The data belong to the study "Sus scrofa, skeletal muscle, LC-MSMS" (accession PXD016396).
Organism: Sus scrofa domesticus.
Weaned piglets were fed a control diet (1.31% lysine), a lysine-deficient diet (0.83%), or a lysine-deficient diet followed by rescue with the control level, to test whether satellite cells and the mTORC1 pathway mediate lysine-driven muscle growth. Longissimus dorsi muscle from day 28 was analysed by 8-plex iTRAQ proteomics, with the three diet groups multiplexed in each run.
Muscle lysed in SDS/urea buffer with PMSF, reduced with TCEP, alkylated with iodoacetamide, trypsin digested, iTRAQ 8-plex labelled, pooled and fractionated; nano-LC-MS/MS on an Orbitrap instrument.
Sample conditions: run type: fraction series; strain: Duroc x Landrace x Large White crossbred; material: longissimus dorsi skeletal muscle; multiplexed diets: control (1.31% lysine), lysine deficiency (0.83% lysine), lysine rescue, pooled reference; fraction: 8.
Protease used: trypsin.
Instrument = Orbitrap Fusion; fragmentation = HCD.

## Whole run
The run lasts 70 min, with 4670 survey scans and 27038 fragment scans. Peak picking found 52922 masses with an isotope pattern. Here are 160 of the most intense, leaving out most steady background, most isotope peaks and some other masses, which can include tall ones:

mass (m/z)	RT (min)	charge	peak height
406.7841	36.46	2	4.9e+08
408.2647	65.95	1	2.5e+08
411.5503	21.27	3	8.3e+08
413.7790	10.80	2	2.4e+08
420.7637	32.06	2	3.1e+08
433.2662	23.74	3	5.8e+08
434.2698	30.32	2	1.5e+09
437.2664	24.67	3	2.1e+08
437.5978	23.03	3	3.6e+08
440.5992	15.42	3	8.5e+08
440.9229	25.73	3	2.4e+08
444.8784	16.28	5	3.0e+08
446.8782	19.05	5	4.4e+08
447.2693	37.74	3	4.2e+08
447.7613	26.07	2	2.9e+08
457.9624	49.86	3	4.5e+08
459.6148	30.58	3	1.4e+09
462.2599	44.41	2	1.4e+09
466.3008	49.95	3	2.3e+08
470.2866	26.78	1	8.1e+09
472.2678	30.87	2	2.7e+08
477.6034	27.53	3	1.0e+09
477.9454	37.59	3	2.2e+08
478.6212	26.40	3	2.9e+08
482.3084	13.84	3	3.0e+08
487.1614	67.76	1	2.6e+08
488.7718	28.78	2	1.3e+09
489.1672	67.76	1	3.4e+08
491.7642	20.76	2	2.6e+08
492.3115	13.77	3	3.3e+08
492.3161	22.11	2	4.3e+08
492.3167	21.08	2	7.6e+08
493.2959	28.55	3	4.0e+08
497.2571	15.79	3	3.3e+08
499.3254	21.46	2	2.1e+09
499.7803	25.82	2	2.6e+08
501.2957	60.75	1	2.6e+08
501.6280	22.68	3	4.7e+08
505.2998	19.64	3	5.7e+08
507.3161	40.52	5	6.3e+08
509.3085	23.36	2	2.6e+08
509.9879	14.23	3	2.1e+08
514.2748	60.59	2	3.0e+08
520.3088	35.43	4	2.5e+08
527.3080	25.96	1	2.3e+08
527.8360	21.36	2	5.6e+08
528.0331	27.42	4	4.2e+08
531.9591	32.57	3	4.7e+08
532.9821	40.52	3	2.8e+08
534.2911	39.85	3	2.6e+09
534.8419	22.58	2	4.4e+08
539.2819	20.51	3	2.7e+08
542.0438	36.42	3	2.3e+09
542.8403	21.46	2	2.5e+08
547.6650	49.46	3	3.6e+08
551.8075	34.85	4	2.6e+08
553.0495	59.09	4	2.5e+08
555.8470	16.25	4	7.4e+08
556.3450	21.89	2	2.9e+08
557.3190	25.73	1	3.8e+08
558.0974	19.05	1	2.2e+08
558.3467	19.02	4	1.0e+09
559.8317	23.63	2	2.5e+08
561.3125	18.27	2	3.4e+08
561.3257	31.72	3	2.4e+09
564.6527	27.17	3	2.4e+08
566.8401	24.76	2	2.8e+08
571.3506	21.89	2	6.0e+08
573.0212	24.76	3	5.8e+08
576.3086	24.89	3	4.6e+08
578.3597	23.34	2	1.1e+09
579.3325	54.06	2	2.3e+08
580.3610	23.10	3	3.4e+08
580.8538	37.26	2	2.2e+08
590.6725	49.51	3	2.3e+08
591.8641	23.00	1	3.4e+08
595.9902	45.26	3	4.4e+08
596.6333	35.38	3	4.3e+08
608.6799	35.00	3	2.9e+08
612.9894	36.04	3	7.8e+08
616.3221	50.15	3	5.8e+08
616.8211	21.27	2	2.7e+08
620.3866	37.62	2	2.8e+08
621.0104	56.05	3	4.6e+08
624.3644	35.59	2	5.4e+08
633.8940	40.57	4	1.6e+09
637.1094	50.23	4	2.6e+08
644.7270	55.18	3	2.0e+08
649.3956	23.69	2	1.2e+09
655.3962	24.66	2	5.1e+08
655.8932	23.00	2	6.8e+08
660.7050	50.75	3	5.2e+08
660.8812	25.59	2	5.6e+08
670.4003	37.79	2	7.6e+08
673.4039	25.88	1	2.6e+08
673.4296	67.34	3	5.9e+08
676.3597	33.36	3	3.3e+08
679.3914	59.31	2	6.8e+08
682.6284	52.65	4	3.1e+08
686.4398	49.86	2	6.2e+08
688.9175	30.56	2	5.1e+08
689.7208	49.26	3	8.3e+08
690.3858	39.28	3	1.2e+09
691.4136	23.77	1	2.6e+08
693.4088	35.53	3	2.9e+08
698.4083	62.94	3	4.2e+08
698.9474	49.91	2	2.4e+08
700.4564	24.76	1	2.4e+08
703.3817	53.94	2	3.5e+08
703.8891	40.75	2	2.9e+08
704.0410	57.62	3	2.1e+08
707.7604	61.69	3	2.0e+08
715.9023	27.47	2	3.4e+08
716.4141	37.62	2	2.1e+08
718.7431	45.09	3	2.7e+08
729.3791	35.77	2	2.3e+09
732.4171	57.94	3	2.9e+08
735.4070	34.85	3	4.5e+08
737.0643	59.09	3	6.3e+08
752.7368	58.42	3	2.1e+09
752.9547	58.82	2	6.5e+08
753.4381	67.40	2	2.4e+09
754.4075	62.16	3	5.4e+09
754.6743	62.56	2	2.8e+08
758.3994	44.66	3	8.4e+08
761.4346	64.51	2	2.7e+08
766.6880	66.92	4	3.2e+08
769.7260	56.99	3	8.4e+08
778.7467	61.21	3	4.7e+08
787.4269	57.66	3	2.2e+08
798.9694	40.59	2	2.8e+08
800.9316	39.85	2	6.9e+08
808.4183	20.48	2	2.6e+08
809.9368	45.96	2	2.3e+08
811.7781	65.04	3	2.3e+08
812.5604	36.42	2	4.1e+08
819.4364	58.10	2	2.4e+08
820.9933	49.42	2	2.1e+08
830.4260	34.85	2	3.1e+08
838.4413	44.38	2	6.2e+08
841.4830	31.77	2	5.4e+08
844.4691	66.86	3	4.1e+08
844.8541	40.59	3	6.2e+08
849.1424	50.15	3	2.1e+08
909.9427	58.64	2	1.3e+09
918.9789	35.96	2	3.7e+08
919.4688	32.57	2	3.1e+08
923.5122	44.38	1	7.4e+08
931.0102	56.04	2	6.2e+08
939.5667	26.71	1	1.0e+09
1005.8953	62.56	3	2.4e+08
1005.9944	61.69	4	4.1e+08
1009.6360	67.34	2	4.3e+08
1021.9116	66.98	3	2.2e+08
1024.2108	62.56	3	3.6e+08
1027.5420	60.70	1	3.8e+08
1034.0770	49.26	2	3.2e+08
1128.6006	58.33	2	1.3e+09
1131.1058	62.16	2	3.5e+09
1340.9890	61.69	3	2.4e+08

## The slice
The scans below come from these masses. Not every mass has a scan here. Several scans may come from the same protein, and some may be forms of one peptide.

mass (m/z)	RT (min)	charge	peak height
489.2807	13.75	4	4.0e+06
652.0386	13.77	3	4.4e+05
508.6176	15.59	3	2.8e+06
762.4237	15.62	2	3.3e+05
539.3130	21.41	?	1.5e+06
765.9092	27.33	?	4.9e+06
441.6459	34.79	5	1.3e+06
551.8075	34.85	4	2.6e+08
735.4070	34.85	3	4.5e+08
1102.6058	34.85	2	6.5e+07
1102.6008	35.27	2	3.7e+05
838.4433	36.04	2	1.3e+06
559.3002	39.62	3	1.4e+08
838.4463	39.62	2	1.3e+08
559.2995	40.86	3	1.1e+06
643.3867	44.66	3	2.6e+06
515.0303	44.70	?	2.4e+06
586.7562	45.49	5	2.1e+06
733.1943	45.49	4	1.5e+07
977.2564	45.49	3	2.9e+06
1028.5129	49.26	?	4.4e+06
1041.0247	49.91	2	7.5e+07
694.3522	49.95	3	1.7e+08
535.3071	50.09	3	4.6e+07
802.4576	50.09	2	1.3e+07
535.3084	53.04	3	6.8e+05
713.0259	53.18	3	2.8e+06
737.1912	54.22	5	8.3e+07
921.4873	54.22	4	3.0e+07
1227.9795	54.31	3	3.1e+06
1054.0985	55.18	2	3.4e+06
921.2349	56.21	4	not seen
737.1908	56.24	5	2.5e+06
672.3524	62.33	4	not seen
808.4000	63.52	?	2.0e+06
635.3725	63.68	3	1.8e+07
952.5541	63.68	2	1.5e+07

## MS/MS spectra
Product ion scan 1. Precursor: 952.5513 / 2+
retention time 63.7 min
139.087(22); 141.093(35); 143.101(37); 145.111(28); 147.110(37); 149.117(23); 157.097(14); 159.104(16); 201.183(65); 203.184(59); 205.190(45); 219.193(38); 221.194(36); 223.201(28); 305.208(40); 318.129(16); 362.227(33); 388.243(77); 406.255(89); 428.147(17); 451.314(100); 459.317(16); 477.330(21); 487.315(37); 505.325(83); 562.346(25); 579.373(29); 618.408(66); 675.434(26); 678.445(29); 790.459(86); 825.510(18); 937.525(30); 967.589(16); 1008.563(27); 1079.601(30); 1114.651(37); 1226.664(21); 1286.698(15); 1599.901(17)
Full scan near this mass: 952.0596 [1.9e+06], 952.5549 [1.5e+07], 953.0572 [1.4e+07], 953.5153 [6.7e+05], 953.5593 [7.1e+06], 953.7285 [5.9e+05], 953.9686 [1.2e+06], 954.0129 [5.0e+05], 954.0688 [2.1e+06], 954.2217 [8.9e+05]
Sequence: (itraq8)-TVLGN(deam)FAAFVQK(itraq8)
How sure: 0.99
Other possibilities: none found
Annotated peaks: 406.26 [b1], 451.31 [y1], 477.33 [a2], 487.32 [b2-H2O], 505.33 [b2], 562.35 [y2-NH3], 579.37 [y2], 618.41 [b3], 675.43 [b4], 678.45 [y3], 790.46 [b5], 825.51 [y4], 937.53 [b6], 967.59 [y6], 1008.56 [b7], 1079.60 [b8], 1114.65 [y7], 1226.66 [b9], 1286.70 [y9]

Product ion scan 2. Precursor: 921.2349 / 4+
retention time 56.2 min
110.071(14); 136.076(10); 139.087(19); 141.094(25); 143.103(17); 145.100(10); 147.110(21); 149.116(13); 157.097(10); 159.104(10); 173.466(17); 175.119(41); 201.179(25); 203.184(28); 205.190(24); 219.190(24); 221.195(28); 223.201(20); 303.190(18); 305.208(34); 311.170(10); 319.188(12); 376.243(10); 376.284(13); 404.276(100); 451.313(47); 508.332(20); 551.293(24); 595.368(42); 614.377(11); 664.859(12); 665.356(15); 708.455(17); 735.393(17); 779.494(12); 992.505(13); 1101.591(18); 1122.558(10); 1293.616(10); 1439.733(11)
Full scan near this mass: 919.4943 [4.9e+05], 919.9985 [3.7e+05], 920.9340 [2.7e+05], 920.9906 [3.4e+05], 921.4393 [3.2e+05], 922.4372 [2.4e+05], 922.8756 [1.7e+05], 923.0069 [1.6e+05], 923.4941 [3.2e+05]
Sequence: (itraq8)-RDELPADLNPLEHDFVEDK(itraq8)EVC(cam)K(itraq8) isolated at M+1
How sure: 0.55
Other possibilities: anything else [0.45]
Annotated peaks: 110.07 [imm H], 451.31 [y1], 551.29 [b7++], 664.86 [b9++], 665.36 [b9++ 13C], 1101.59 [b7]

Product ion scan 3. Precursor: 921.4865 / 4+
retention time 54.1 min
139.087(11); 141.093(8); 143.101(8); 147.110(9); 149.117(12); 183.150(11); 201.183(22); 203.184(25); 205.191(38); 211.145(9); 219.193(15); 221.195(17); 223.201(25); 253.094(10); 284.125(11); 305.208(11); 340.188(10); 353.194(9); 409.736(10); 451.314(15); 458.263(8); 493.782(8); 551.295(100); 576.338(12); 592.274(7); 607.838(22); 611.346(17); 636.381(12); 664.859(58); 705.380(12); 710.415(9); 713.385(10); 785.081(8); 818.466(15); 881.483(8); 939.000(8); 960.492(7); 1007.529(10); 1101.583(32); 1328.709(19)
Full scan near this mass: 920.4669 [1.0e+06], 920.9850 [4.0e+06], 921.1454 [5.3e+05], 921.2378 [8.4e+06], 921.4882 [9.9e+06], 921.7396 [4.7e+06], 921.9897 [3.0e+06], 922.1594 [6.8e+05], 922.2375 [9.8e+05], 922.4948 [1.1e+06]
Sequence: (itraq8)-RDELPADLNPLEHDFVEDK(itraq8)EVC(cam)K(itraq8) isolated at M+2
How sure: 0.99
Other possibilities: none found
Annotated peaks: 183.15 [int LP-CO], 211.15 [int LP], 253.09 [int HD], 284.13 [int PAD], 340.19 [int ELP], 353.19 [b3++], 409.74 [b4++], 451.31 [y1], 458.26 [b5++], 493.78 [b6++], 551.30 [b7++], 576.34 [b2], 592.27 [int PLEHD], 607.84 [b8++], 611.35 [y2], 636.38 [y5++], 664.86 [b9++], 705.38 [b3], 710.42 [y3], 713.39 [b10++], 785.08 [y14+++], 818.47 [b4], 881.48 [y9++], 939.00 [y10++], 960.49 [b14++], 1007.53 [y11++], 1101.58 [b7], 1328.71 [b9]

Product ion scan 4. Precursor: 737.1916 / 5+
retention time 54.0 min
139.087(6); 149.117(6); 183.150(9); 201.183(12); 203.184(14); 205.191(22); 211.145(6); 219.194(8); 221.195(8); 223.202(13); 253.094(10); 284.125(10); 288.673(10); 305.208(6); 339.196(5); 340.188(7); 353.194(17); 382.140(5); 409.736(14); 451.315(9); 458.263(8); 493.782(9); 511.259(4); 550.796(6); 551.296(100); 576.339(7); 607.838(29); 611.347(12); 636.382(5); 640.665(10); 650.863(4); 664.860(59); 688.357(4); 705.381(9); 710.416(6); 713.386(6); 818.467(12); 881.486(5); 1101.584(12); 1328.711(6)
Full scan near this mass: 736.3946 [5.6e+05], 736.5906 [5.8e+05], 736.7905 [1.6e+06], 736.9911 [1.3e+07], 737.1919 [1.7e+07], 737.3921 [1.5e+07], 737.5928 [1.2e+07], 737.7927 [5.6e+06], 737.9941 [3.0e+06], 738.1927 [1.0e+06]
Sequence: (itraq8)-RDELPADLNPLEHDFVEDK(itraq8)EVC(cam)K(itraq8) isolated at M+1
How sure: 0.99
Other possibilities: none found
Annotated peaks: 183.15 [int LP-CO], 211.15 [int LP], 253.09 [int HD], 284.13 [int PAD], 288.67 [b2++], 340.19 [int ELP], 353.19 [b3++], 409.74 [b4++], 451.32 [y1], 458.26 [b5++], 493.78 [b6++], 551.30 [b7++], 576.34 [b2], 607.84 [b8++], 611.35 [y2], 636.38 [y5++], 640.67 [b14+++], 664.86 [b9++], 688.36 [b3-NH3], 705.38 [b3], 710.42 [y3], 713.39 [b10++], 818.47 [b4], 881.49 [y9++], 1101.58 [b7], 1328.71 [b9]

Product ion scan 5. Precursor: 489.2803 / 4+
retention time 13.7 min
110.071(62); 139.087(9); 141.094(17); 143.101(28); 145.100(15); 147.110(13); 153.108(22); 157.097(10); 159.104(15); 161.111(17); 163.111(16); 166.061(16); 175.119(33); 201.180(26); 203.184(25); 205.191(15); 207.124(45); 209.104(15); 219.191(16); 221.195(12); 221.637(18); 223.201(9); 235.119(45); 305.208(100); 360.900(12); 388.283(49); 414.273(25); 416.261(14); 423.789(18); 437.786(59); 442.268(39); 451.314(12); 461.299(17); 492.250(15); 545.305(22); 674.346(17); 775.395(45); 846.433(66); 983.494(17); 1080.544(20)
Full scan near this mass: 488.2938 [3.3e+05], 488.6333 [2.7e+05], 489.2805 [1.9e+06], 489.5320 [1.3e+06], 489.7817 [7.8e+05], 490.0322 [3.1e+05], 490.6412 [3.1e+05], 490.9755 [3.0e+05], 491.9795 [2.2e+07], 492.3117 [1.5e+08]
Sequence: (itraq8)-HK(itraq8)PHATEEQLR
How sure: 0.99
Other possibilities: none found
Annotated peaks: 110.07 [imm H], 175.12 [y1], 207.12 [int PH-CO], 209.10 [int HA], 221.64 [b1++], 235.12 [int PH], 414.27 [a1], 416.26 [y3], 437.79 [b2++], 442.27 [b1], 492.25 [y8++], 545.31 [y4], 674.35 [y5], 775.40 [y6], 846.43 [y7], 983.49 [y8], 1080.54 [y9]

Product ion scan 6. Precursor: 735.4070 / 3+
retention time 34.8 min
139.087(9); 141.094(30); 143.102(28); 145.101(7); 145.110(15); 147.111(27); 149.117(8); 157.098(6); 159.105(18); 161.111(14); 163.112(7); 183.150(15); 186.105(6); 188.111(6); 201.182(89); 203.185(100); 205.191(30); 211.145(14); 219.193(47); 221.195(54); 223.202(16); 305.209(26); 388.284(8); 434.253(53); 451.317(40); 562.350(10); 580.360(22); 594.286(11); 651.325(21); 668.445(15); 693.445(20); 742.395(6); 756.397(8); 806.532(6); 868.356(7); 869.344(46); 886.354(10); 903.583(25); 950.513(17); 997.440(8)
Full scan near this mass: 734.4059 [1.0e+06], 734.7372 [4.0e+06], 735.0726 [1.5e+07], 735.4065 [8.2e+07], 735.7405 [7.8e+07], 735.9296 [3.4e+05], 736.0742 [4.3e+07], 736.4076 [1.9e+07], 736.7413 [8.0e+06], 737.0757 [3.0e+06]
Sequence: (itraq8)-EC(cam)C(cam)DK(itraq8)PLLEK(itraq8)
How sure: 0.99
Other possibilities: none found
Annotated peaks: 434.25 [b1], 451.32 [y1], 562.35 [y2-H2O], 580.36 [y2], 594.29 [b2], 651.33 [b5++], 668.45 [y6++], 693.45 [y3], 756.40 [b7++], 806.53 [y4], 869.34 [b4], 903.58 [y5]

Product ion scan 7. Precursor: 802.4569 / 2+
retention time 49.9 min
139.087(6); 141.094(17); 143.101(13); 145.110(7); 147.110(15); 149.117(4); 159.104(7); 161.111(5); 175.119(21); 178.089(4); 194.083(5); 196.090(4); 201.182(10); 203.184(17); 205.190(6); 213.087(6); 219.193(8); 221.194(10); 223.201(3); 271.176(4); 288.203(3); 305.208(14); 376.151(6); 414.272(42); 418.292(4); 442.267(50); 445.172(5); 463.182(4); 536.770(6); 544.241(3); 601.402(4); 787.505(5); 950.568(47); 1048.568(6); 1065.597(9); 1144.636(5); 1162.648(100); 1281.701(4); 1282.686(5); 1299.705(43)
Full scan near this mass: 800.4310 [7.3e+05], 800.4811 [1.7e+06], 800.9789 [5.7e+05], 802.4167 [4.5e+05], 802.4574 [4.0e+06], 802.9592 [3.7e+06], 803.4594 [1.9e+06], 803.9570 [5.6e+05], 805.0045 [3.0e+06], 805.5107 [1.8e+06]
Sequence: (itraq8)-HPDYSVSLLLR
How sure: 0.99
Other possibilities: none found
Annotated peaks: 175.12 [y1], 213.09 [int PD], 271.18 [y2-NH3], 288.20 [y2], 376.15 [int PDY], 442.27 [b1], 463.18 [int PDYS], 536.77 [b7-H2O++], 601.40 [y5], 787.51 [y7], 950.57 [y8], 1048.57 [y9-NH3], 1065.60 [y9], 1144.64 [y10-H2O], 1162.65 [y10]

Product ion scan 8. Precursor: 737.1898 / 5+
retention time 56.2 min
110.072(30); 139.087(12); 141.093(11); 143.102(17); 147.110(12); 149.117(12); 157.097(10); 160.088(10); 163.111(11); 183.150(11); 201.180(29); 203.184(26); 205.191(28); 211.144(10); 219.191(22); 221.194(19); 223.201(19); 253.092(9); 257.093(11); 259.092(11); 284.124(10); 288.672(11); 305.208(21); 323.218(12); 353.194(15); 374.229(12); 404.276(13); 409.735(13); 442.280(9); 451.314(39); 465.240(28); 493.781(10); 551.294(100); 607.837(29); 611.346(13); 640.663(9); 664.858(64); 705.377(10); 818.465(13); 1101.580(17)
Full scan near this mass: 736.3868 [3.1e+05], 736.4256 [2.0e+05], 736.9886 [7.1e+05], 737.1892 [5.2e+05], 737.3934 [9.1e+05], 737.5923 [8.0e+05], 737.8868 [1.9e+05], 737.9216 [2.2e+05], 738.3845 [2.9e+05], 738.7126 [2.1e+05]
Sequence: (itraq8)-RDELPADLNPLEHDFVEDK(itraq8)EVC(cam)K(itraq8) isolated at M+1
How sure: 0.90
Other possibilities: none found
Annotated peaks: 110.07 [imm H], 183.15 [int LP-CO], 211.14 [int LP], 253.09 [int HD], 284.12 [int PAD], 288.67 [b2++], 353.19 [b3++], 409.74 [b4++], 451.31 [y1], 493.78 [b6++], 551.29 [b7++], 607.84 [b8++], 611.35 [y2], 640.66 [b14+++], 664.86 [b9++], 705.38 [b3], 818.47 [b4], 1101.58 [b7]

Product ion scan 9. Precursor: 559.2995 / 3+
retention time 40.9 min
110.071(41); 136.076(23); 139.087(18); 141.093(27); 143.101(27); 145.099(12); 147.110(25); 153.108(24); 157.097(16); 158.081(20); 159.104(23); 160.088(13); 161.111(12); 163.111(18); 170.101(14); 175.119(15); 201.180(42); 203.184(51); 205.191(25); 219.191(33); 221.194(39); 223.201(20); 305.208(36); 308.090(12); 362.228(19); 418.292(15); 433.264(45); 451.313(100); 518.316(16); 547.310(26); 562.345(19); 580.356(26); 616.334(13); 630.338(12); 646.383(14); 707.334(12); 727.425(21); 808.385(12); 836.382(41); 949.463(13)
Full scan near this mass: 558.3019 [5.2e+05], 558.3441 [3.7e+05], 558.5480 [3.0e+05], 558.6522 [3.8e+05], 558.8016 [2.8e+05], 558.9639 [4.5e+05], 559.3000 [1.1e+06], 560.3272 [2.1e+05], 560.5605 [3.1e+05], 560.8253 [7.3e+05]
Sequence: (itraq8)-QNC(cam)ELFEK(itraq8)
How sure: 0.99
Other possibilities: none found
Annotated peaks: 305.21 [tag ion], 433.26 [b1], 451.31 [y1], 547.31 [b2], 562.35 [y2-H2O], 580.36 [y2], 707.33 [b3], 727.43 [y3], 808.39 [a4], 836.38 [b4], 949.46 [b5]

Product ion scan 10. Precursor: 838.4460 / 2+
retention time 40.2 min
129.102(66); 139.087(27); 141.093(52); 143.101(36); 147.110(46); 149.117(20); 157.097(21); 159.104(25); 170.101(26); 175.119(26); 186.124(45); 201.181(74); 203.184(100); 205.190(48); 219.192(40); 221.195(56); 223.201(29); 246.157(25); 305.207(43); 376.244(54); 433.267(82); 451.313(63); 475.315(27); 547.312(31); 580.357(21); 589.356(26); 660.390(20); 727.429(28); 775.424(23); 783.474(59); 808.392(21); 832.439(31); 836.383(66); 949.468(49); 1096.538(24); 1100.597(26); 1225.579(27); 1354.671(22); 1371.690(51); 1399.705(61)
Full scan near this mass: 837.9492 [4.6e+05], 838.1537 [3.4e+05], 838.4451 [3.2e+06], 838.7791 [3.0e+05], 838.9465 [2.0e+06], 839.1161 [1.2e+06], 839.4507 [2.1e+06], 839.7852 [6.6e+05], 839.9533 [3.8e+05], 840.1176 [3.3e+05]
The same neutral mass as scan 9, in a different charge state. Recurring here: that scan's b1, b2, b4, b5, y1, y2 and y3.
Sequence: (itraq8)-QNC(cam)ELFEK(itraq8)
How sure: 0.99
Other possibilities: none found
Annotated peaks: 433.27 [b1], 451.31 [y1], 547.31 [b2], 580.36 [y2], 727.43 [y3], 808.39 [a4], 836.38 [b4], 949.47 [b5], 1096.54 [b6], 1225.58 [b7]

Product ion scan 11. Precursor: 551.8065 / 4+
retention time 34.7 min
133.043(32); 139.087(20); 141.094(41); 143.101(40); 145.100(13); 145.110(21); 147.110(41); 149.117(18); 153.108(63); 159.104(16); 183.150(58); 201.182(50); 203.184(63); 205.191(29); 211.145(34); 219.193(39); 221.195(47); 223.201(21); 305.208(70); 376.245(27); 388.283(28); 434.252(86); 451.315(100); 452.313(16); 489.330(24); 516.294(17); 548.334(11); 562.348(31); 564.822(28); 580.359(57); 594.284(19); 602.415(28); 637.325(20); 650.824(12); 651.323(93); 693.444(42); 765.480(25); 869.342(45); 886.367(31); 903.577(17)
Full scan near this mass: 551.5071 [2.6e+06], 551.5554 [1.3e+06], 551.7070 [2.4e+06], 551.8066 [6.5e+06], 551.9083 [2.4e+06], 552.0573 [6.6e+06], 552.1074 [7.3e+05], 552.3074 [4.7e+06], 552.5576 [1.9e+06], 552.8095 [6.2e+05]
Same neutral mass as scan 6, at another charge and at about the same time. Recurring here: scan 6's b1, b2, b4, b5++, y1, y2, y3 and y5.
Sequence: (itraq8)-EC(cam)C(cam)DK(itraq8)PLLEK(itraq8)
How sure: 0.99
Other possibilities: none found
Annotated peaks: 133.04 [imm C(cam)], 434.25 [b1], 451.32 [y1], 562.35 [y2-H2O], 580.36 [y2], 594.28 [b2], 651.32 [b5++], 693.44 [y3], 869.34 [b4], 903.58 [y5]

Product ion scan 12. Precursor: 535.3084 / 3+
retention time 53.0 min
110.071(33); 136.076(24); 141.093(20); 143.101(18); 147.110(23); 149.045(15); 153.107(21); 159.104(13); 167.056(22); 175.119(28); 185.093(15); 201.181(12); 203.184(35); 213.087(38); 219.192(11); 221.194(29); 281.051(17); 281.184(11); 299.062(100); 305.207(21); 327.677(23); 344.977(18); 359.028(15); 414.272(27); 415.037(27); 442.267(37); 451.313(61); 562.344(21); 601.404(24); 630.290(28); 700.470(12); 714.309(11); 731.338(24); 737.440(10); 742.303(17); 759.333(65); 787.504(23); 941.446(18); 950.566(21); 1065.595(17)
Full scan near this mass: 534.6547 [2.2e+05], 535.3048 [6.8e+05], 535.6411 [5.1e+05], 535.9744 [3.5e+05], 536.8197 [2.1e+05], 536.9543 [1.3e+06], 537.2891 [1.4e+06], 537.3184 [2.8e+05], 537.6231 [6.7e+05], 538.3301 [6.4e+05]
The same neutral mass as scan 7, in a different charge state, but 3 min later. The peaks in common include scan 7's b1, y1, y5, y7, y8 and y9.
Sequence: (itraq8)-HPDYSVSLLLR
How sure: 0.99
Other possibilities: none found
Annotated peaks: 110.07 [imm H], 136.08 [imm Y], 175.12 [y1], 327.68 [b3++], 414.27 [a1], 442.27 [b1], 601.40 [y5], 700.47 [y6], 787.50 [y7], 950.57 [y8], 1065.60 [y9]

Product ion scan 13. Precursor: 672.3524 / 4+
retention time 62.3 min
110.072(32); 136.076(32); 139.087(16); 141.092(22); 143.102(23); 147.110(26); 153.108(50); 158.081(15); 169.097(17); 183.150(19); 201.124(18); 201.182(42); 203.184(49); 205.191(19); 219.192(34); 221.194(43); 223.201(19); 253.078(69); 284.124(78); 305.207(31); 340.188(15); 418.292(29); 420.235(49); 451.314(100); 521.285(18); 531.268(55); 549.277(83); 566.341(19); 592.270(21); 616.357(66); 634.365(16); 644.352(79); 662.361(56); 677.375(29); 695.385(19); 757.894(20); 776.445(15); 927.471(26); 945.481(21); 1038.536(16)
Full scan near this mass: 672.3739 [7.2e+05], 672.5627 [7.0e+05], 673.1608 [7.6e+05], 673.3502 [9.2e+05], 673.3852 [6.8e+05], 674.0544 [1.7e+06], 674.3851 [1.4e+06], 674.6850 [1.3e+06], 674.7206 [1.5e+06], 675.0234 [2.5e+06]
Sequence: (itraq8)-DELPADLNPLEHD(-h2o)FVEDK(itraq8)
How sure: 0.20
Other possibilities: (itraq8)-DELPADLNPLEHDFVE(-h2o)DK(itraq8) [0.15]; anything else [0.65]
Annotated peaks for the first candidate: 110.07 [imm H], 169.10 [int PA], 284.12 [int PAD], 420.24 [b1], 451.31 [y1], 521.29 [a2], 531.27 [b2-H2O], 549.28 [b2], 566.34 [y2], 634.37 [a3], 644.35 [b3-H2O], 662.36 [b3], 677.38 [y3-H2O], 695.39 [y3], 757.89 [y10++], 776.45 [y4-H2O], 927.47 [b6-H2O], 945.48 [b6], 1038.54 [y6]

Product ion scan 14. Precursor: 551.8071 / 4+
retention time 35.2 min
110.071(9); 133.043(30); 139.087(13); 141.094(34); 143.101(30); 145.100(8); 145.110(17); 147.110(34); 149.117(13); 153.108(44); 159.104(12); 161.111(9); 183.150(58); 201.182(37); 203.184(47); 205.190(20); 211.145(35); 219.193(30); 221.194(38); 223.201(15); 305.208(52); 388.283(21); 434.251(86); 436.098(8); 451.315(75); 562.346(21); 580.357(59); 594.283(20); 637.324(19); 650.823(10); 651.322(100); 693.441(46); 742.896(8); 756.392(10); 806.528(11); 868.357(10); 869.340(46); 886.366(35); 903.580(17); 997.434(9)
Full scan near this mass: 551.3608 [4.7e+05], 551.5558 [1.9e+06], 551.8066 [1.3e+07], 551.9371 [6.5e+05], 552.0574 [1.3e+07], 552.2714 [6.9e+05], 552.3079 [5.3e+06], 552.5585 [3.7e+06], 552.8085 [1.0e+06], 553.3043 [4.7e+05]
The same neutral mass as scan 6, in a different charge state and at about the same time. Shared peaks include that scan's b4, b5++, b7++, y1, y2, y3, y4 and y5.
Sequence: (itraq8)-EC(cam)C(cam)DK(itraq8)PLLEK(itraq8)
How sure: 0.99
Other possibilities: none found
Annotated peaks: 133.04 [imm C(cam)], 183.15 [int PL-CO], 211.15 [int PL], 434.25 [b1], 451.32 [y1], 562.35 [y2-H2O], 580.36 [y2], 594.28 [b2], 651.32 [b5++], 693.44 [y3], 756.39 [b7++], 806.53 [y4], 869.34 [b4], 903.58 [y5]

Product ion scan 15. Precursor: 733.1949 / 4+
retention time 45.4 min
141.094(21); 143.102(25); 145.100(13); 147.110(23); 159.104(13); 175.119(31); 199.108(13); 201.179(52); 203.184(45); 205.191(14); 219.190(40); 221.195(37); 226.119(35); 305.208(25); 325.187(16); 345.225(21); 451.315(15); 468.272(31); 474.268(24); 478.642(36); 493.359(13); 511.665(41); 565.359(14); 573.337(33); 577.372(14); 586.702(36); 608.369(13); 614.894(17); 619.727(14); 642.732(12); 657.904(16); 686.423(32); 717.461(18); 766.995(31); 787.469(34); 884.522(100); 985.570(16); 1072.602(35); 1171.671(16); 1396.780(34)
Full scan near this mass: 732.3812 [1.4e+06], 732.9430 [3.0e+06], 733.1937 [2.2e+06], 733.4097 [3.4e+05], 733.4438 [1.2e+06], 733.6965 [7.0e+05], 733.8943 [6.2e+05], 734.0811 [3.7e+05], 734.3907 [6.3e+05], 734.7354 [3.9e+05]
Sequence: (itraq8)-YTK(itraq8)K(itraq8)VPQVSTPTLVEVAR isolated at M+1
How sure: 0.99
Other possibilities: none found
Annotated peaks: 175.12 [y1], 199.11 [int TP], 226.12 [int PQ], 325.19 [int VPQ], 345.23 [y3], 468.27 [b1], 474.27 [y4], 478.64 [b4+++], 511.67 [b5+++], 573.34 [y5], 586.70 [b7+++], 619.73 [b8+++], 686.42 [y6], 717.46 [b4++], 767.00 [b5++], 787.47 [y7], 884.52 [y8], 985.57 [y9], 1072.60 [y10], 1171.67 [y11], 1396.78 [y13]

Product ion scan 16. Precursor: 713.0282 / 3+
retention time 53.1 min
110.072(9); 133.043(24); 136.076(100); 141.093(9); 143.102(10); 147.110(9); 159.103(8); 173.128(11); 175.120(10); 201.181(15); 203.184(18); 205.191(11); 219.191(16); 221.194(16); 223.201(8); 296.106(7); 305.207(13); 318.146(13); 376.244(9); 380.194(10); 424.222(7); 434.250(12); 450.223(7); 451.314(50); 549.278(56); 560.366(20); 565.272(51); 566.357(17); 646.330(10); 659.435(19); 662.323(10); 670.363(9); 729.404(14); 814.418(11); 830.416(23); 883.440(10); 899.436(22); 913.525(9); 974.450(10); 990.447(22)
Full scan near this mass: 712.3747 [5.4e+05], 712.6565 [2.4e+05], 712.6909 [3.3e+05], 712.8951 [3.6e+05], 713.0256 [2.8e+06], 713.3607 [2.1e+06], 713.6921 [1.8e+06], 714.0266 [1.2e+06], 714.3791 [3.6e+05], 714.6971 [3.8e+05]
Sequence: (itraq8)-EDPP(ox)AC(cam)YATVFDK(itraq8)
How sure: 0.40
Other possibilities: (itraq8)-EDP(ox)PAC(cam)YATVFDK(itraq8) [0.30]; anything else [0.30]
Annotated peaks for the first candidate: 133.04 [imm C(cam)], 136.08 [imm Y], 434.25 [b1], 451.31 [y1], 549.28 [b2], 646.33 [b3], 830.42 [b5], 913.53 [y5], 990.45 [b6]

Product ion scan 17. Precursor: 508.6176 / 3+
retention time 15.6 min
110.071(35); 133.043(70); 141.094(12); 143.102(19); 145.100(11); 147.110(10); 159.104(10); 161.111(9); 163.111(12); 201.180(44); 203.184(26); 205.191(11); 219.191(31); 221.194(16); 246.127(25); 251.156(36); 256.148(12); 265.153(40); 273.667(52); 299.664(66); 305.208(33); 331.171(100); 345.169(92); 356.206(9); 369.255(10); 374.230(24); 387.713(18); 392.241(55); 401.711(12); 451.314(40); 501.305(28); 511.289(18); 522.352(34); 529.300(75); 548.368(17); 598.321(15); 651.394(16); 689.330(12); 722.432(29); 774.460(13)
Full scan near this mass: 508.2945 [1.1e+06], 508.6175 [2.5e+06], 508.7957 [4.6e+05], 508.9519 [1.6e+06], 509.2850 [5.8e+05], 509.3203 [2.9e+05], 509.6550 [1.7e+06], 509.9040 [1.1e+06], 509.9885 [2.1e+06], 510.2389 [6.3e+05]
Sequence: (itraq8)-SHC(cam)IAEAK(itraq8)
How sure: 0.99
Other possibilities: none found
Annotated peaks: 110.07 [imm H], 133.04 [imm C(cam)], 256.15 [b2-H2O++], 265.15 [b2++], 305.21 [tag ion], 345.17 [b3++], 392.24 [b1], 401.71 [b4++], 451.31 [y1], 501.31 [a2], 511.29 [b2-H2O], 522.35 [y2], 529.30 [b2], 651.39 [y3], 689.33 [b3], 722.43 [y4]

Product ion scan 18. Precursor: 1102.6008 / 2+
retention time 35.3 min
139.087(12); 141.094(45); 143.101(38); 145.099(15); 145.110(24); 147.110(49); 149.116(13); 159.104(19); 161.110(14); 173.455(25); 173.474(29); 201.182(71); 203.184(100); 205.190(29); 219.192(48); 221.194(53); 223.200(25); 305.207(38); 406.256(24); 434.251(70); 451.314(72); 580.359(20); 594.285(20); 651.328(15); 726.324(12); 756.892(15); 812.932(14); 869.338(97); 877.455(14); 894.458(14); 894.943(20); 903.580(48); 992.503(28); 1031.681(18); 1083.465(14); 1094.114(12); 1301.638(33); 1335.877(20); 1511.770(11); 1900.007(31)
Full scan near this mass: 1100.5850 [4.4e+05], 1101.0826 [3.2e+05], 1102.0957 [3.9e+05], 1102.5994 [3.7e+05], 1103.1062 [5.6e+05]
Same neutral mass as scan 11, at another charge. Shared peaks include that scan's b1, b2, b4, b5++, y1, y2 and y5.
Sequence: (itraq8)-EC(cam)C(cam)DK(itraq8)PLLEK(itraq8)
How sure: 0.99
Other possibilities: none found
Annotated peaks: 406.26 [a1], 434.25 [b1], 451.31 [y1], 580.36 [y2], 594.29 [b2], 651.33 [b5++], 726.32 [a3], 812.93 [b8++], 869.34 [b4], 877.46 [b9++], 903.58 [y5], 1301.64 [b5], 1335.88 [y6], 1511.77 [b7]

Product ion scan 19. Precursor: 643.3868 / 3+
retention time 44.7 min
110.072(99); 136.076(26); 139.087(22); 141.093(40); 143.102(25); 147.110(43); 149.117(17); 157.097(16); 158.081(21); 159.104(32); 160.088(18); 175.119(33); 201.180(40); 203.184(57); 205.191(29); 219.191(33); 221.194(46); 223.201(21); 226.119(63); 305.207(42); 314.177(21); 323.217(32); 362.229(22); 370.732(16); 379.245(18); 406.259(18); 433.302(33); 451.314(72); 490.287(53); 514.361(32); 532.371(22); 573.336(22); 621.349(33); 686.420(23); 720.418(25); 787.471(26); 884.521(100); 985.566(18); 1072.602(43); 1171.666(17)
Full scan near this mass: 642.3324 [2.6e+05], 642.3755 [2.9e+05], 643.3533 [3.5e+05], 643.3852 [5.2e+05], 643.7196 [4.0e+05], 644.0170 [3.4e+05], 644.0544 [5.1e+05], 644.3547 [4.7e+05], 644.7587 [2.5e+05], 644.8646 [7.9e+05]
Sequence: (itraq8)-KVPQVSTPTLVEVAR
How sure: 0.85
Other possibilities: K(itraq8)VPQVSTPTLVEVAR [0.15]
Annotated peaks for the first candidate: 175.12 [y1], 370.73 [b4-NH3++], 379.25 [b4++], 433.30 [b1], 514.36 [b2-H2O], 532.37 [b2], 573.34 [y5], 686.42 [y6], 787.47 [y7], 884.52 [y8], 985.57 [y9], 1072.60 [y10], 1171.67 [y11]

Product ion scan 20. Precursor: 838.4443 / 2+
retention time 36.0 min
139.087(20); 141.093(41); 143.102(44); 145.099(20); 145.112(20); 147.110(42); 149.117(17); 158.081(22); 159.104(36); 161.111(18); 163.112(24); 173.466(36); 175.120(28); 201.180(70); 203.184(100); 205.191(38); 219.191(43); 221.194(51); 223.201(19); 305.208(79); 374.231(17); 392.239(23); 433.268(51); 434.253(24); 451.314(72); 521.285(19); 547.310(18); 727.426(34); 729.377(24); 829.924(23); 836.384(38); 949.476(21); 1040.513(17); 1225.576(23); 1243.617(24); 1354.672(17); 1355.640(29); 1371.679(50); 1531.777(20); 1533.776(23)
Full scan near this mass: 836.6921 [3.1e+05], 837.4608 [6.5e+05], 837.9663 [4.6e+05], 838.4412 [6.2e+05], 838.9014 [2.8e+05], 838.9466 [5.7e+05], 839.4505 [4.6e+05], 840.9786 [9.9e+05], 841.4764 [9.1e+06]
Same neutral mass as scan 9, in a different charge state, but 5 min earlier. Recurring here: that scan's b1, b2, b4, b5, y1 and y3.
Sequence: (itraq8)-QNC(cam)ELFEK(itraq8)
How sure: 0.99
Other possibilities: none found
Annotated peaks: 433.27 [b1], 451.31 [y1], 547.31 [b2], 727.43 [y3], 829.92 [p-NH3++], 836.38 [b4], 949.48 [b5], 1225.58 [b7], 1243.62 [y7]

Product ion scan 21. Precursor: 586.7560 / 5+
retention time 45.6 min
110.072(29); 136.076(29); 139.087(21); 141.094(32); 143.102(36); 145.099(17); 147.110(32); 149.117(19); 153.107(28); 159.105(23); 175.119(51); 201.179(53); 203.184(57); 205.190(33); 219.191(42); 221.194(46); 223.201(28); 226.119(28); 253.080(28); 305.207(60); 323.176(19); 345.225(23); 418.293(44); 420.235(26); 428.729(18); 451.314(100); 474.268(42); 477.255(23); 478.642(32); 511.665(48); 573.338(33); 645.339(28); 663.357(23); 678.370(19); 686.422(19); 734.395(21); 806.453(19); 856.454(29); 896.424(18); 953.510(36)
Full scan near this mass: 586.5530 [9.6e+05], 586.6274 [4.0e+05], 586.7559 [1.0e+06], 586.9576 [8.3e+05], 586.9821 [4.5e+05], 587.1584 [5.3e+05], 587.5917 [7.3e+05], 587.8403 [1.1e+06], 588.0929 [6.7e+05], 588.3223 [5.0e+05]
Sequence: (itraq8)-YTK(itraq8)K(itraq8)VPQVSTPTLVEVAR isolated at M+1
How sure: 0.85
Other possibilities: anything else [0.15]
Annotated peaks: 136.08 [imm Y], 175.12 [y1], 345.23 [y3], 474.27 [y4], 478.64 [b4+++], 511.67 [b5+++], 573.34 [y5], 686.42 [y6]

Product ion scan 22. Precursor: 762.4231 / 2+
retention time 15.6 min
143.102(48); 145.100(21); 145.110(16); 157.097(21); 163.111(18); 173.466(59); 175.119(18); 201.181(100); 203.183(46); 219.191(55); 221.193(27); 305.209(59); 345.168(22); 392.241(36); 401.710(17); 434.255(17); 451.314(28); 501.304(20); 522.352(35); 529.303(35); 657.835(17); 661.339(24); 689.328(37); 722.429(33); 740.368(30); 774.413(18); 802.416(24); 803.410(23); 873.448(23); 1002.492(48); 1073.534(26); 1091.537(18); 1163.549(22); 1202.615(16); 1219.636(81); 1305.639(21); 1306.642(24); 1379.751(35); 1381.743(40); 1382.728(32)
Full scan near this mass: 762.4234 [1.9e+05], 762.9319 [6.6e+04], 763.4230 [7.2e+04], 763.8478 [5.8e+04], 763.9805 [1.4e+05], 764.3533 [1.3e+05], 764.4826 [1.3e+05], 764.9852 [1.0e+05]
Same neutral mass as scan 17, in a different charge state and at about the same time. Recurring here: that scan's b1, b2, b3, b4++, y1, y2 and y4.
Sequence: (itraq8)-SHC(cam)IAEAK(itraq8)
How sure: 0.99
Other possibilities: none found
Annotated peaks: 305.21 [tag ion], 392.24 [b1], 401.71 [b4++], 451.31 [y1], 501.30 [a2], 522.35 [y2], 529.30 [b2], 661.34 [a3], 689.33 [b3], 722.43 [y4], 774.41 [a4], 802.42 [b4], 873.45 [b5], 1002.49 [b6], 1073.53 [b7]

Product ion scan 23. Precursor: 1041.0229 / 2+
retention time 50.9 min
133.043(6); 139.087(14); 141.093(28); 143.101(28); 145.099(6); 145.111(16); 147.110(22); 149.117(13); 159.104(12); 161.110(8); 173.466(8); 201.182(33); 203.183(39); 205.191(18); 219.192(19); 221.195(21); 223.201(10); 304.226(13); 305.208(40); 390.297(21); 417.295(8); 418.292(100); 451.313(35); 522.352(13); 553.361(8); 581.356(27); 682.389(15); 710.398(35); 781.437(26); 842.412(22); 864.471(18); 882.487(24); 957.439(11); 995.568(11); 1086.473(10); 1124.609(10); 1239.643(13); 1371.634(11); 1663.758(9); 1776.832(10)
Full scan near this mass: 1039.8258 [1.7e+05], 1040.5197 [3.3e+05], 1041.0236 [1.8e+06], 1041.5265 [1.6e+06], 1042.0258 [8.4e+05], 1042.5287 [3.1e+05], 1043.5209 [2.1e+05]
Sequence: (itraq8)-IYEATLEDC(cam)C(cam)AK(itraq8)
How sure: 0.60
Other possibilities: (itraq8)-LYEATLEDC(cam)C(cam)AK(itraq8) [0.40]
Annotated peaks for the first candidate: 133.04 [imm C(cam)], 390.30 [a1], 418.29 [b1], 451.31 [y1], 522.35 [y2], 553.36 [a2], 581.36 [b2], 682.39 [y3], 710.40 [b3], 781.44 [b4], 842.41 [y4], 864.47 [b5-H2O], 882.49 [b5], 957.44 [y5], 995.57 [b6], 1086.47 [y6], 1124.61 [b7], 1239.64 [b8], 1371.63 [y9], 1663.76 [y11]

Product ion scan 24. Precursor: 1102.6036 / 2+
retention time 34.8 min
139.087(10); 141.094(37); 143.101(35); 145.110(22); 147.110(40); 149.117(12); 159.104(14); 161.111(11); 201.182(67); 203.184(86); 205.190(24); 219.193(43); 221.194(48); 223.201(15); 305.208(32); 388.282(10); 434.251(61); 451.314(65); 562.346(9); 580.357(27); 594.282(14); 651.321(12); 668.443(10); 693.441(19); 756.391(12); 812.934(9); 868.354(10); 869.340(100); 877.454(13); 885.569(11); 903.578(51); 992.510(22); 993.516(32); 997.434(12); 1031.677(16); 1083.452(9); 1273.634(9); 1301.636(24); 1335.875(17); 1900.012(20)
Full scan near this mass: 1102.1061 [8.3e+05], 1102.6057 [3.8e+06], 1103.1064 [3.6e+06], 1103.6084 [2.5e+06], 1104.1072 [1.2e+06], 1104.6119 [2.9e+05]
The same neutral mass as scan 11, in a different charge state and at about the same time. Shared peaks include scan 11's b1, b2, b4, b5++, y1, y2, y3 and y5.
Sequence: (itraq8)-EC(cam)C(cam)DK(itraq8)PLLEK(itraq8)
How sure: 0.99
Other possibilities: none found
Annotated peaks: 434.25 [b1], 451.31 [y1], 562.35 [y2-H2O], 580.36 [y2], 594.28 [b2], 651.32 [b5++], 668.44 [y6++], 693.44 [y3], 756.39 [b7++], 812.93 [b8++], 869.34 [b4], 877.45 [b9++], 885.57 [y5-H2O], 903.58 [y5], 1273.63 [a5], 1301.64 [b5], 1335.88 [y6]

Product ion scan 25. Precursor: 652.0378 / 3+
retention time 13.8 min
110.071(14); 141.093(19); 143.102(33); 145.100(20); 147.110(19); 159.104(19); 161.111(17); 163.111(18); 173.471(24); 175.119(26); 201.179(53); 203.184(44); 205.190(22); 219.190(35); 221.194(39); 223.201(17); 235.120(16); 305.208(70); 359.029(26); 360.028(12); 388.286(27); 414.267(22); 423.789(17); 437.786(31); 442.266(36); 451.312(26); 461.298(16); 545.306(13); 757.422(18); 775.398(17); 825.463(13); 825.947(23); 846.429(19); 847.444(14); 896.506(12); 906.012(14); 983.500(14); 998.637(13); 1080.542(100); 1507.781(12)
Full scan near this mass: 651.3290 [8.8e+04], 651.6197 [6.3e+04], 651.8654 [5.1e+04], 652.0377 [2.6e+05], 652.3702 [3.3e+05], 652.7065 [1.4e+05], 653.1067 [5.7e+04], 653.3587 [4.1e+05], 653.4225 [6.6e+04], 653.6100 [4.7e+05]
The same neutral mass as scan 5, in a different charge state and at about the same time. Shared peaks include scan 5's b1, b2++, y1, y4, y6, y7, y8 and y9.
Sequence: (itraq8)-HK(itraq8)PHATEEQLR
How sure: 0.99
Other possibilities: none found
Annotated peaks: 110.07 [imm H], 175.12 [y1], 437.79 [b2++], 442.27 [b1], 545.31 [y4], 775.40 [y6], 825.46 [b9-NH3++], 846.43 [y7], 983.50 [y8], 1080.54 [y9]

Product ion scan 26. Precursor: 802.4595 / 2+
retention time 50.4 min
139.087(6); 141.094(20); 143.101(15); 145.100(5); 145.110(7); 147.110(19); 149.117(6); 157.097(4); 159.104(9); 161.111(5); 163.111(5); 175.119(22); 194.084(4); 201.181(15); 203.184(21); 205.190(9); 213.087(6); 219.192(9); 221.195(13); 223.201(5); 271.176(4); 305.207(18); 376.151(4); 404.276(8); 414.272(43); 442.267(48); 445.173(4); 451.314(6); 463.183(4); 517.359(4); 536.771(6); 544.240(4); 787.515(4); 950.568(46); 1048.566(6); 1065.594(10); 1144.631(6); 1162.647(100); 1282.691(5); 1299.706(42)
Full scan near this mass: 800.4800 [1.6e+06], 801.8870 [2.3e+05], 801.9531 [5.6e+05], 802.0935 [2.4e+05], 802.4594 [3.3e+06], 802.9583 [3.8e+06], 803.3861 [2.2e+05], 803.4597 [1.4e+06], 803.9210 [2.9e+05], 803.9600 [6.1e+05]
The same neutral mass as scan 12, in a different charge state, but 3 min earlier. Recurring here: that scan's b1, y1, y8 and y9.
Sequence: (itraq8)-HPDYSVSLLLR
How sure: 0.99
Other possibilities: none found
Annotated peaks: 175.12 [y1], 213.09 [int PD], 271.18 [y2-NH3], 376.15 [int PDY], 414.27 [a1], 442.27 [b1], 463.18 [int PDYS], 536.77 [b7-H2O++], 950.57 [y8], 1048.57 [y9-NH3], 1065.59 [y9], 1144.63 [y10-H2O], 1162.65 [y10]

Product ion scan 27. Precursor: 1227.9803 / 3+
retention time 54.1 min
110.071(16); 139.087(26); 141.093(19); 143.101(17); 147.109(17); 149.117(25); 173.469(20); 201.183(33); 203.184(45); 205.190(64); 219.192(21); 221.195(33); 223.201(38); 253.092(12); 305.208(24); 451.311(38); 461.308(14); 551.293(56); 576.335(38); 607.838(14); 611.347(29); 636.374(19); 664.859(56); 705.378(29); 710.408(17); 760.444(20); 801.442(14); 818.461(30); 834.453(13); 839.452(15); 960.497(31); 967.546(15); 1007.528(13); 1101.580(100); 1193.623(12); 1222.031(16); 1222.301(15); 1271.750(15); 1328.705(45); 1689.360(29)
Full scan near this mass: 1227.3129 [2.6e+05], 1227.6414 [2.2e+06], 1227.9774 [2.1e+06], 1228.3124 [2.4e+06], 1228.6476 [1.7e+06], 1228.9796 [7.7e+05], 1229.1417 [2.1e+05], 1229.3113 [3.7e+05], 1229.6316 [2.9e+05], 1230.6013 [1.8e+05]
Sequence: (itraq8)-RDELPADLNPLEHDFVEDK(itraq8)EVC(cam)K(itraq8) isolated at M+1
How sure: 0.99
Other possibilities: none found
Annotated peaks: 110.07 [imm H], 253.09 [int HD], 305.21 [tag ion], 451.31 [y1], 461.31 [b1], 551.29 [b7++], 576.34 [b2], 607.84 [b8++], 611.35 [y2], 636.37 [y5++], 664.86 [b9++], 705.38 [b3], 710.41 [y3], 801.44 [b4-NH3], 818.46 [b4], 834.45 [b12++], 839.45 [y4], 960.50 [b14++], 1007.53 [y11++], 1101.58 [b7], 1271.75 [y5], 1328.71 [b9]

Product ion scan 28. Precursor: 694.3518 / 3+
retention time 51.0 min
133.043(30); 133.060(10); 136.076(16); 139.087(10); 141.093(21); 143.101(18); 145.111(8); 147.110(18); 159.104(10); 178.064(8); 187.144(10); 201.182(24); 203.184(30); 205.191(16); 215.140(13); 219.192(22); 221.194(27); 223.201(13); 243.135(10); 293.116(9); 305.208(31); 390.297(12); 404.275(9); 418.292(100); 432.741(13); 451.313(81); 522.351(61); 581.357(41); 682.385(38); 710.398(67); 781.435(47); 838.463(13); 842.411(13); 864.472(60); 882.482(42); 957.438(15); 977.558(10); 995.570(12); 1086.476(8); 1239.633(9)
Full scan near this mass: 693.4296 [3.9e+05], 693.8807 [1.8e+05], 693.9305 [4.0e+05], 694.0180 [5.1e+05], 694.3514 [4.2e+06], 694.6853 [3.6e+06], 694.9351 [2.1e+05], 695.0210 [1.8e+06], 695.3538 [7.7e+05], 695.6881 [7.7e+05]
Sequence: (itraq8)-IYEATLEDC(cam)C(cam)AK(itraq8)
How sure: 0.60
Other possibilities: (itraq8)-LYEATLEDC(cam)C(cam)AK(itraq8) [0.40]
Annotated peaks for the first candidate: 133.04 [imm C(cam)], 136.08 [imm Y], 187.14 [int TL-CO], 215.14 [int TL], 243.14 [int LE], 390.30 [a1], 418.29 [b1], 451.31 [y1], 522.35 [y2], 581.36 [b2], 682.39 [y3], 710.40 [b3], 781.44 [b4], 842.41 [y4], 864.47 [b5-H2O], 882.48 [b5], 957.44 [y5], 977.56 [b6-H2O], 995.57 [b6], 1086.48 [y6], 1239.63 [b8]

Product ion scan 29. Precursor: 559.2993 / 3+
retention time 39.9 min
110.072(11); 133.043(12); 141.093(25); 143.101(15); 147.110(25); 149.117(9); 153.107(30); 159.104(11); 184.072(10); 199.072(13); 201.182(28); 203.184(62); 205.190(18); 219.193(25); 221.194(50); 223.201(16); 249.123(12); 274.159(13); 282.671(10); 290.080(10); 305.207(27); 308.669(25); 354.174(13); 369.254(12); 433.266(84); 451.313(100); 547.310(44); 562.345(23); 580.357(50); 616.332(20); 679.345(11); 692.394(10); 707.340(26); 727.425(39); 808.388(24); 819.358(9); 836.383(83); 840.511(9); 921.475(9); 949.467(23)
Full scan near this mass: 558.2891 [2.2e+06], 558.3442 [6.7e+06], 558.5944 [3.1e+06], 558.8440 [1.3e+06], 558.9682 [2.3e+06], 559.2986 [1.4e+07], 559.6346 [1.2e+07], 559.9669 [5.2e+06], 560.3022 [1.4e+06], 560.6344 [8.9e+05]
The same precursor as scan 9. Recurring here: that scan's b1, b2, b3, b4, b5, y1, y2 and y3.
Sequence: (itraq8)-QNC(cam)ELFEK(itraq8)
How sure: 0.99
Other possibilities: none found
Annotated peaks: 133.04 [imm C(cam)], 290.08 [int C(cam)E], 433.27 [b1], 451.31 [y1], 547.31 [b2], 562.35 [y2-H2O], 580.36 [y2], 679.35 [a3], 707.34 [b3], 727.43 [y3], 808.39 [a4], 819.36 [b4-NH3], 836.38 [b4], 840.51 [y4], 921.48 [a5], 949.47 [b5]

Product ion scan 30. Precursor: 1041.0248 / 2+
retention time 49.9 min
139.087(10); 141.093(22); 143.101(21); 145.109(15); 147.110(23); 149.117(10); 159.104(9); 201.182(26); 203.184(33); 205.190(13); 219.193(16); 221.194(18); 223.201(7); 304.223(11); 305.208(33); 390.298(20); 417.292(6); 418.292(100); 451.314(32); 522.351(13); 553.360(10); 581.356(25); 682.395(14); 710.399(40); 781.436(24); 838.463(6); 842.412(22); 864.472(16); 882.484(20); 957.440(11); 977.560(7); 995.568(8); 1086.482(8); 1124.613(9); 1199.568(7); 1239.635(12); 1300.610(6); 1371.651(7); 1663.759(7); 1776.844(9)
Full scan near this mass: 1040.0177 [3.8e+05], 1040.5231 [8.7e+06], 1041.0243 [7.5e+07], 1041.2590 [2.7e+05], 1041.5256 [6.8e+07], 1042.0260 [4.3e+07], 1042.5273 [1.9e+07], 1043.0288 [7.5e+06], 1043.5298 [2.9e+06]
Sequence: (itraq8)-IYEATLEDC(cam)C(cam)AK(itraq8)
How sure: 0.60
Other possibilities: (itraq8)-LYEATLEDC(cam)C(cam)AK(itraq8) [0.40]
Annotated peaks for the first candidate: 390.30 [a1], 418.29 [b1], 451.31 [y1], 522.35 [y2], 553.36 [a2], 581.36 [b2], 710.40 [b3], 781.44 [b4], 842.41 [y4], 864.47 [b5-H2O], 882.48 [b5], 957.44 [y5], 977.56 [b6-H2O], 995.57 [b6], 1086.48 [y6], 1124.61 [b7], 1199.57 [y7], 1239.64 [b8], 1300.61 [y8], 1371.65 [y9], 1663.76 [y11]

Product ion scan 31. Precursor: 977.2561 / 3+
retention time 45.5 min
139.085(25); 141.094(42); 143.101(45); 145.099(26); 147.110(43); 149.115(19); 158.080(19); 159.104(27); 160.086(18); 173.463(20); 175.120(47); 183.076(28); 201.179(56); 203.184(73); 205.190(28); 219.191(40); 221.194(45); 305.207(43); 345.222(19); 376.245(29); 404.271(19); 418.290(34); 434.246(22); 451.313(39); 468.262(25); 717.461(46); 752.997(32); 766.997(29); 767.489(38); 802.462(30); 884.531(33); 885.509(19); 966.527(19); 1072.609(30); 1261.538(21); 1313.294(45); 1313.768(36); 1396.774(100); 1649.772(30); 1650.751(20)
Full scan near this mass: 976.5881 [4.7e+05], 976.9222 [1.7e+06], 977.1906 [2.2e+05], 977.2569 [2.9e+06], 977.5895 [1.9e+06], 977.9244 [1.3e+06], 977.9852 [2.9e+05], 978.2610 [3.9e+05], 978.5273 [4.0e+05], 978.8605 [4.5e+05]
Sequence: (itraq8)-YTK(itraq8)K(itraq8)VPQVSTPTLVEVAR isolated at M+1
How sure: 0.90
Other possibilities: none found
Annotated peaks: 175.12 [y1], 345.22 [y3], 434.25 [y8-NH3++], 717.46 [b4++], 767.00 [b5++], 884.53 [y8], 1072.61 [y10], 1396.77 [y13]

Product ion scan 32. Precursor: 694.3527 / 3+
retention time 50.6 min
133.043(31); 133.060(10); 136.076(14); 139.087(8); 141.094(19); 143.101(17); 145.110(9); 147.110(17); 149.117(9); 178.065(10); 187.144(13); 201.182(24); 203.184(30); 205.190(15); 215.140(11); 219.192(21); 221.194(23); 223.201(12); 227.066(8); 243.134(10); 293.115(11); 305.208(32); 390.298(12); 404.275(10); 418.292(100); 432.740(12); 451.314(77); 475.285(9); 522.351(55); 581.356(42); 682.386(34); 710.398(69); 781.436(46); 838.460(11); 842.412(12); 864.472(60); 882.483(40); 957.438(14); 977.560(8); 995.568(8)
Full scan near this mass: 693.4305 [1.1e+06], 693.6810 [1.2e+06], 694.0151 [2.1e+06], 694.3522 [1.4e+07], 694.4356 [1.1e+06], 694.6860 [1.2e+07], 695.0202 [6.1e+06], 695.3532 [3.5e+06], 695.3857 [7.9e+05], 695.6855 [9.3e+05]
Sequence: (itraq8)-IYEATLEDC(cam)C(cam)AK(itraq8)
How sure: 0.60
Other possibilities: (itraq8)-LYEATLEDC(cam)C(cam)AK(itraq8) [0.40]
Annotated peaks for the first candidate: 133.04 [imm C(cam)], 136.08 [imm Y], 243.13 [int LE], 390.30 [a1], 418.29 [b1], 451.31 [y1], 522.35 [y2], 581.36 [b2], 682.39 [y3], 710.40 [b3], 781.44 [b4], 842.41 [y4], 864.47 [b5-H2O], 882.48 [b5], 957.44 [y5], 977.56 [b6-H2O], 995.57 [b6]

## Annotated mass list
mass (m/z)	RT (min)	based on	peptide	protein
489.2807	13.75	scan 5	(itraq8)-HK(itraq8)PHATEEQLR	ALB
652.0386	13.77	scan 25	(itraq8)-HK(itraq8)PHATEEQLR	ALB
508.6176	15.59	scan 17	(itraq8)-SHC(cam)IAEAK(itraq8)	ALB
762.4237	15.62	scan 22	(itraq8)-SHC(cam)IAEAK(itraq8)	ALB
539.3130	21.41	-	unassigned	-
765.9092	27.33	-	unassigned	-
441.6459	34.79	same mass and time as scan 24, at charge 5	(itraq8)-EC(cam)C(cam)DK(itraq8)PLLEK(itraq8)	ALB
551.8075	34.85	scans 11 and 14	(itraq8)-EC(cam)C(cam)DK(itraq8)PLLEK(itraq8)	ALB
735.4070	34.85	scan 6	(itraq8)-EC(cam)C(cam)DK(itraq8)PLLEK(itraq8)	ALB
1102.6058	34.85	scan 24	(itraq8)-EC(cam)C(cam)DK(itraq8)PLLEK(itraq8)	ALB
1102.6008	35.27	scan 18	(itraq8)-EC(cam)C(cam)DK(itraq8)PLLEK(itraq8)	ALB
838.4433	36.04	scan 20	(itraq8)-QNC(cam)ELFEK(itraq8)	ALB
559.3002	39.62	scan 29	(itraq8)-QNC(cam)ELFEK(itraq8)	ALB
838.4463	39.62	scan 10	(itraq8)-QNC(cam)ELFEK(itraq8)	ALB
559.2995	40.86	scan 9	(itraq8)-QNC(cam)ELFEK(itraq8)	ALB
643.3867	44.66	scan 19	(itraq8)-KVPQVSTPTLVEVAR (site uncertain)	ALB
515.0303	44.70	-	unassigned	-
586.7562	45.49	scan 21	(itraq8)-YTK(itraq8)K(itraq8)VPQVSTPTLVEVAR isolated at M+1	ALB
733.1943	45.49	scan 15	(itraq8)-YTK(itraq8)K(itraq8)VPQVSTPTLVEVAR isolated at M+1	ALB
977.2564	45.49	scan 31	(itraq8)-YTK(itraq8)K(itraq8)VPQVSTPTLVEVAR isolated at M+1	ALB
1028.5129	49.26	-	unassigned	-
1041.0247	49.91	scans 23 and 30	(itraq8)-IYEATLEDC(cam)C(cam)AK(itraq8) (I or L uncertain)	ALB
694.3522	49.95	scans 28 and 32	(itraq8)-IYEATLEDC(cam)C(cam)AK(itraq8) (I or L uncertain)	ALB
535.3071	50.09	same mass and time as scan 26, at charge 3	(itraq8)-HPDYSVSLLLR	ALB
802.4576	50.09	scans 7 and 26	(itraq8)-HPDYSVSLLLR	ALB
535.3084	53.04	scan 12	(itraq8)-HPDYSVSLLLR	ALB
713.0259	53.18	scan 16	(itraq8)-EDPP(ox)AC(cam)YATVFDK(itraq8) (only a guess)	ALB, if the peptide is right
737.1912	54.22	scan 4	(itraq8)-RDELPADLNPLEHDFVEDK(itraq8)EVC(cam)K(itraq8) isolated at M+1	ALB
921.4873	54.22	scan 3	(itraq8)-RDELPADLNPLEHDFVEDK(itraq8)EVC(cam)K(itraq8) isolated at M+2	ALB
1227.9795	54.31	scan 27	(itraq8)-RDELPADLNPLEHDFVEDK(itraq8)EVC(cam)K(itraq8) isolated at M+1	ALB
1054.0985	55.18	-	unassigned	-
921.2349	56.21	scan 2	(itraq8)-RDELPADLNPLEHDFVEDK(itraq8)EVC(cam)K(itraq8) isolated at M+1 (uncertain)	ALB, if the peptide is right
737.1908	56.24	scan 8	(itraq8)-RDELPADLNPLEHDFVEDK(itraq8)EVC(cam)K(itraq8) isolated at M+1	ALB
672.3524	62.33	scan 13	(itraq8)-DELPADLNPLEHD(-h2o)FVEDK(itraq8) (only a guess)	ALB, if the peptide is right
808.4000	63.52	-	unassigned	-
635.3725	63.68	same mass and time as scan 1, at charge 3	(itraq8)-TVLGN(deam)FAAFVQK(itraq8)	ALB
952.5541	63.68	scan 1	(itraq8)-TVLGN(deam)FAAFVQK(itraq8)	ALB

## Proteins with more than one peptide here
- Scans 1, 3, 4, 5, 6, 7, 8, 9, 10, 11, 12, 14, 15, 17, 18, 19, 20, 21, 22, 23, 24, 25, 26, 27, 28, 29, 30, 31 and 32: 10 peptides of Albumin (ALB, P08835). These scans cover residues 300-340, 361-371, 375-386, 413-420, 434-451 and 558-580 of its 607 residues. Scans 2, 13 and 16 may belong here too.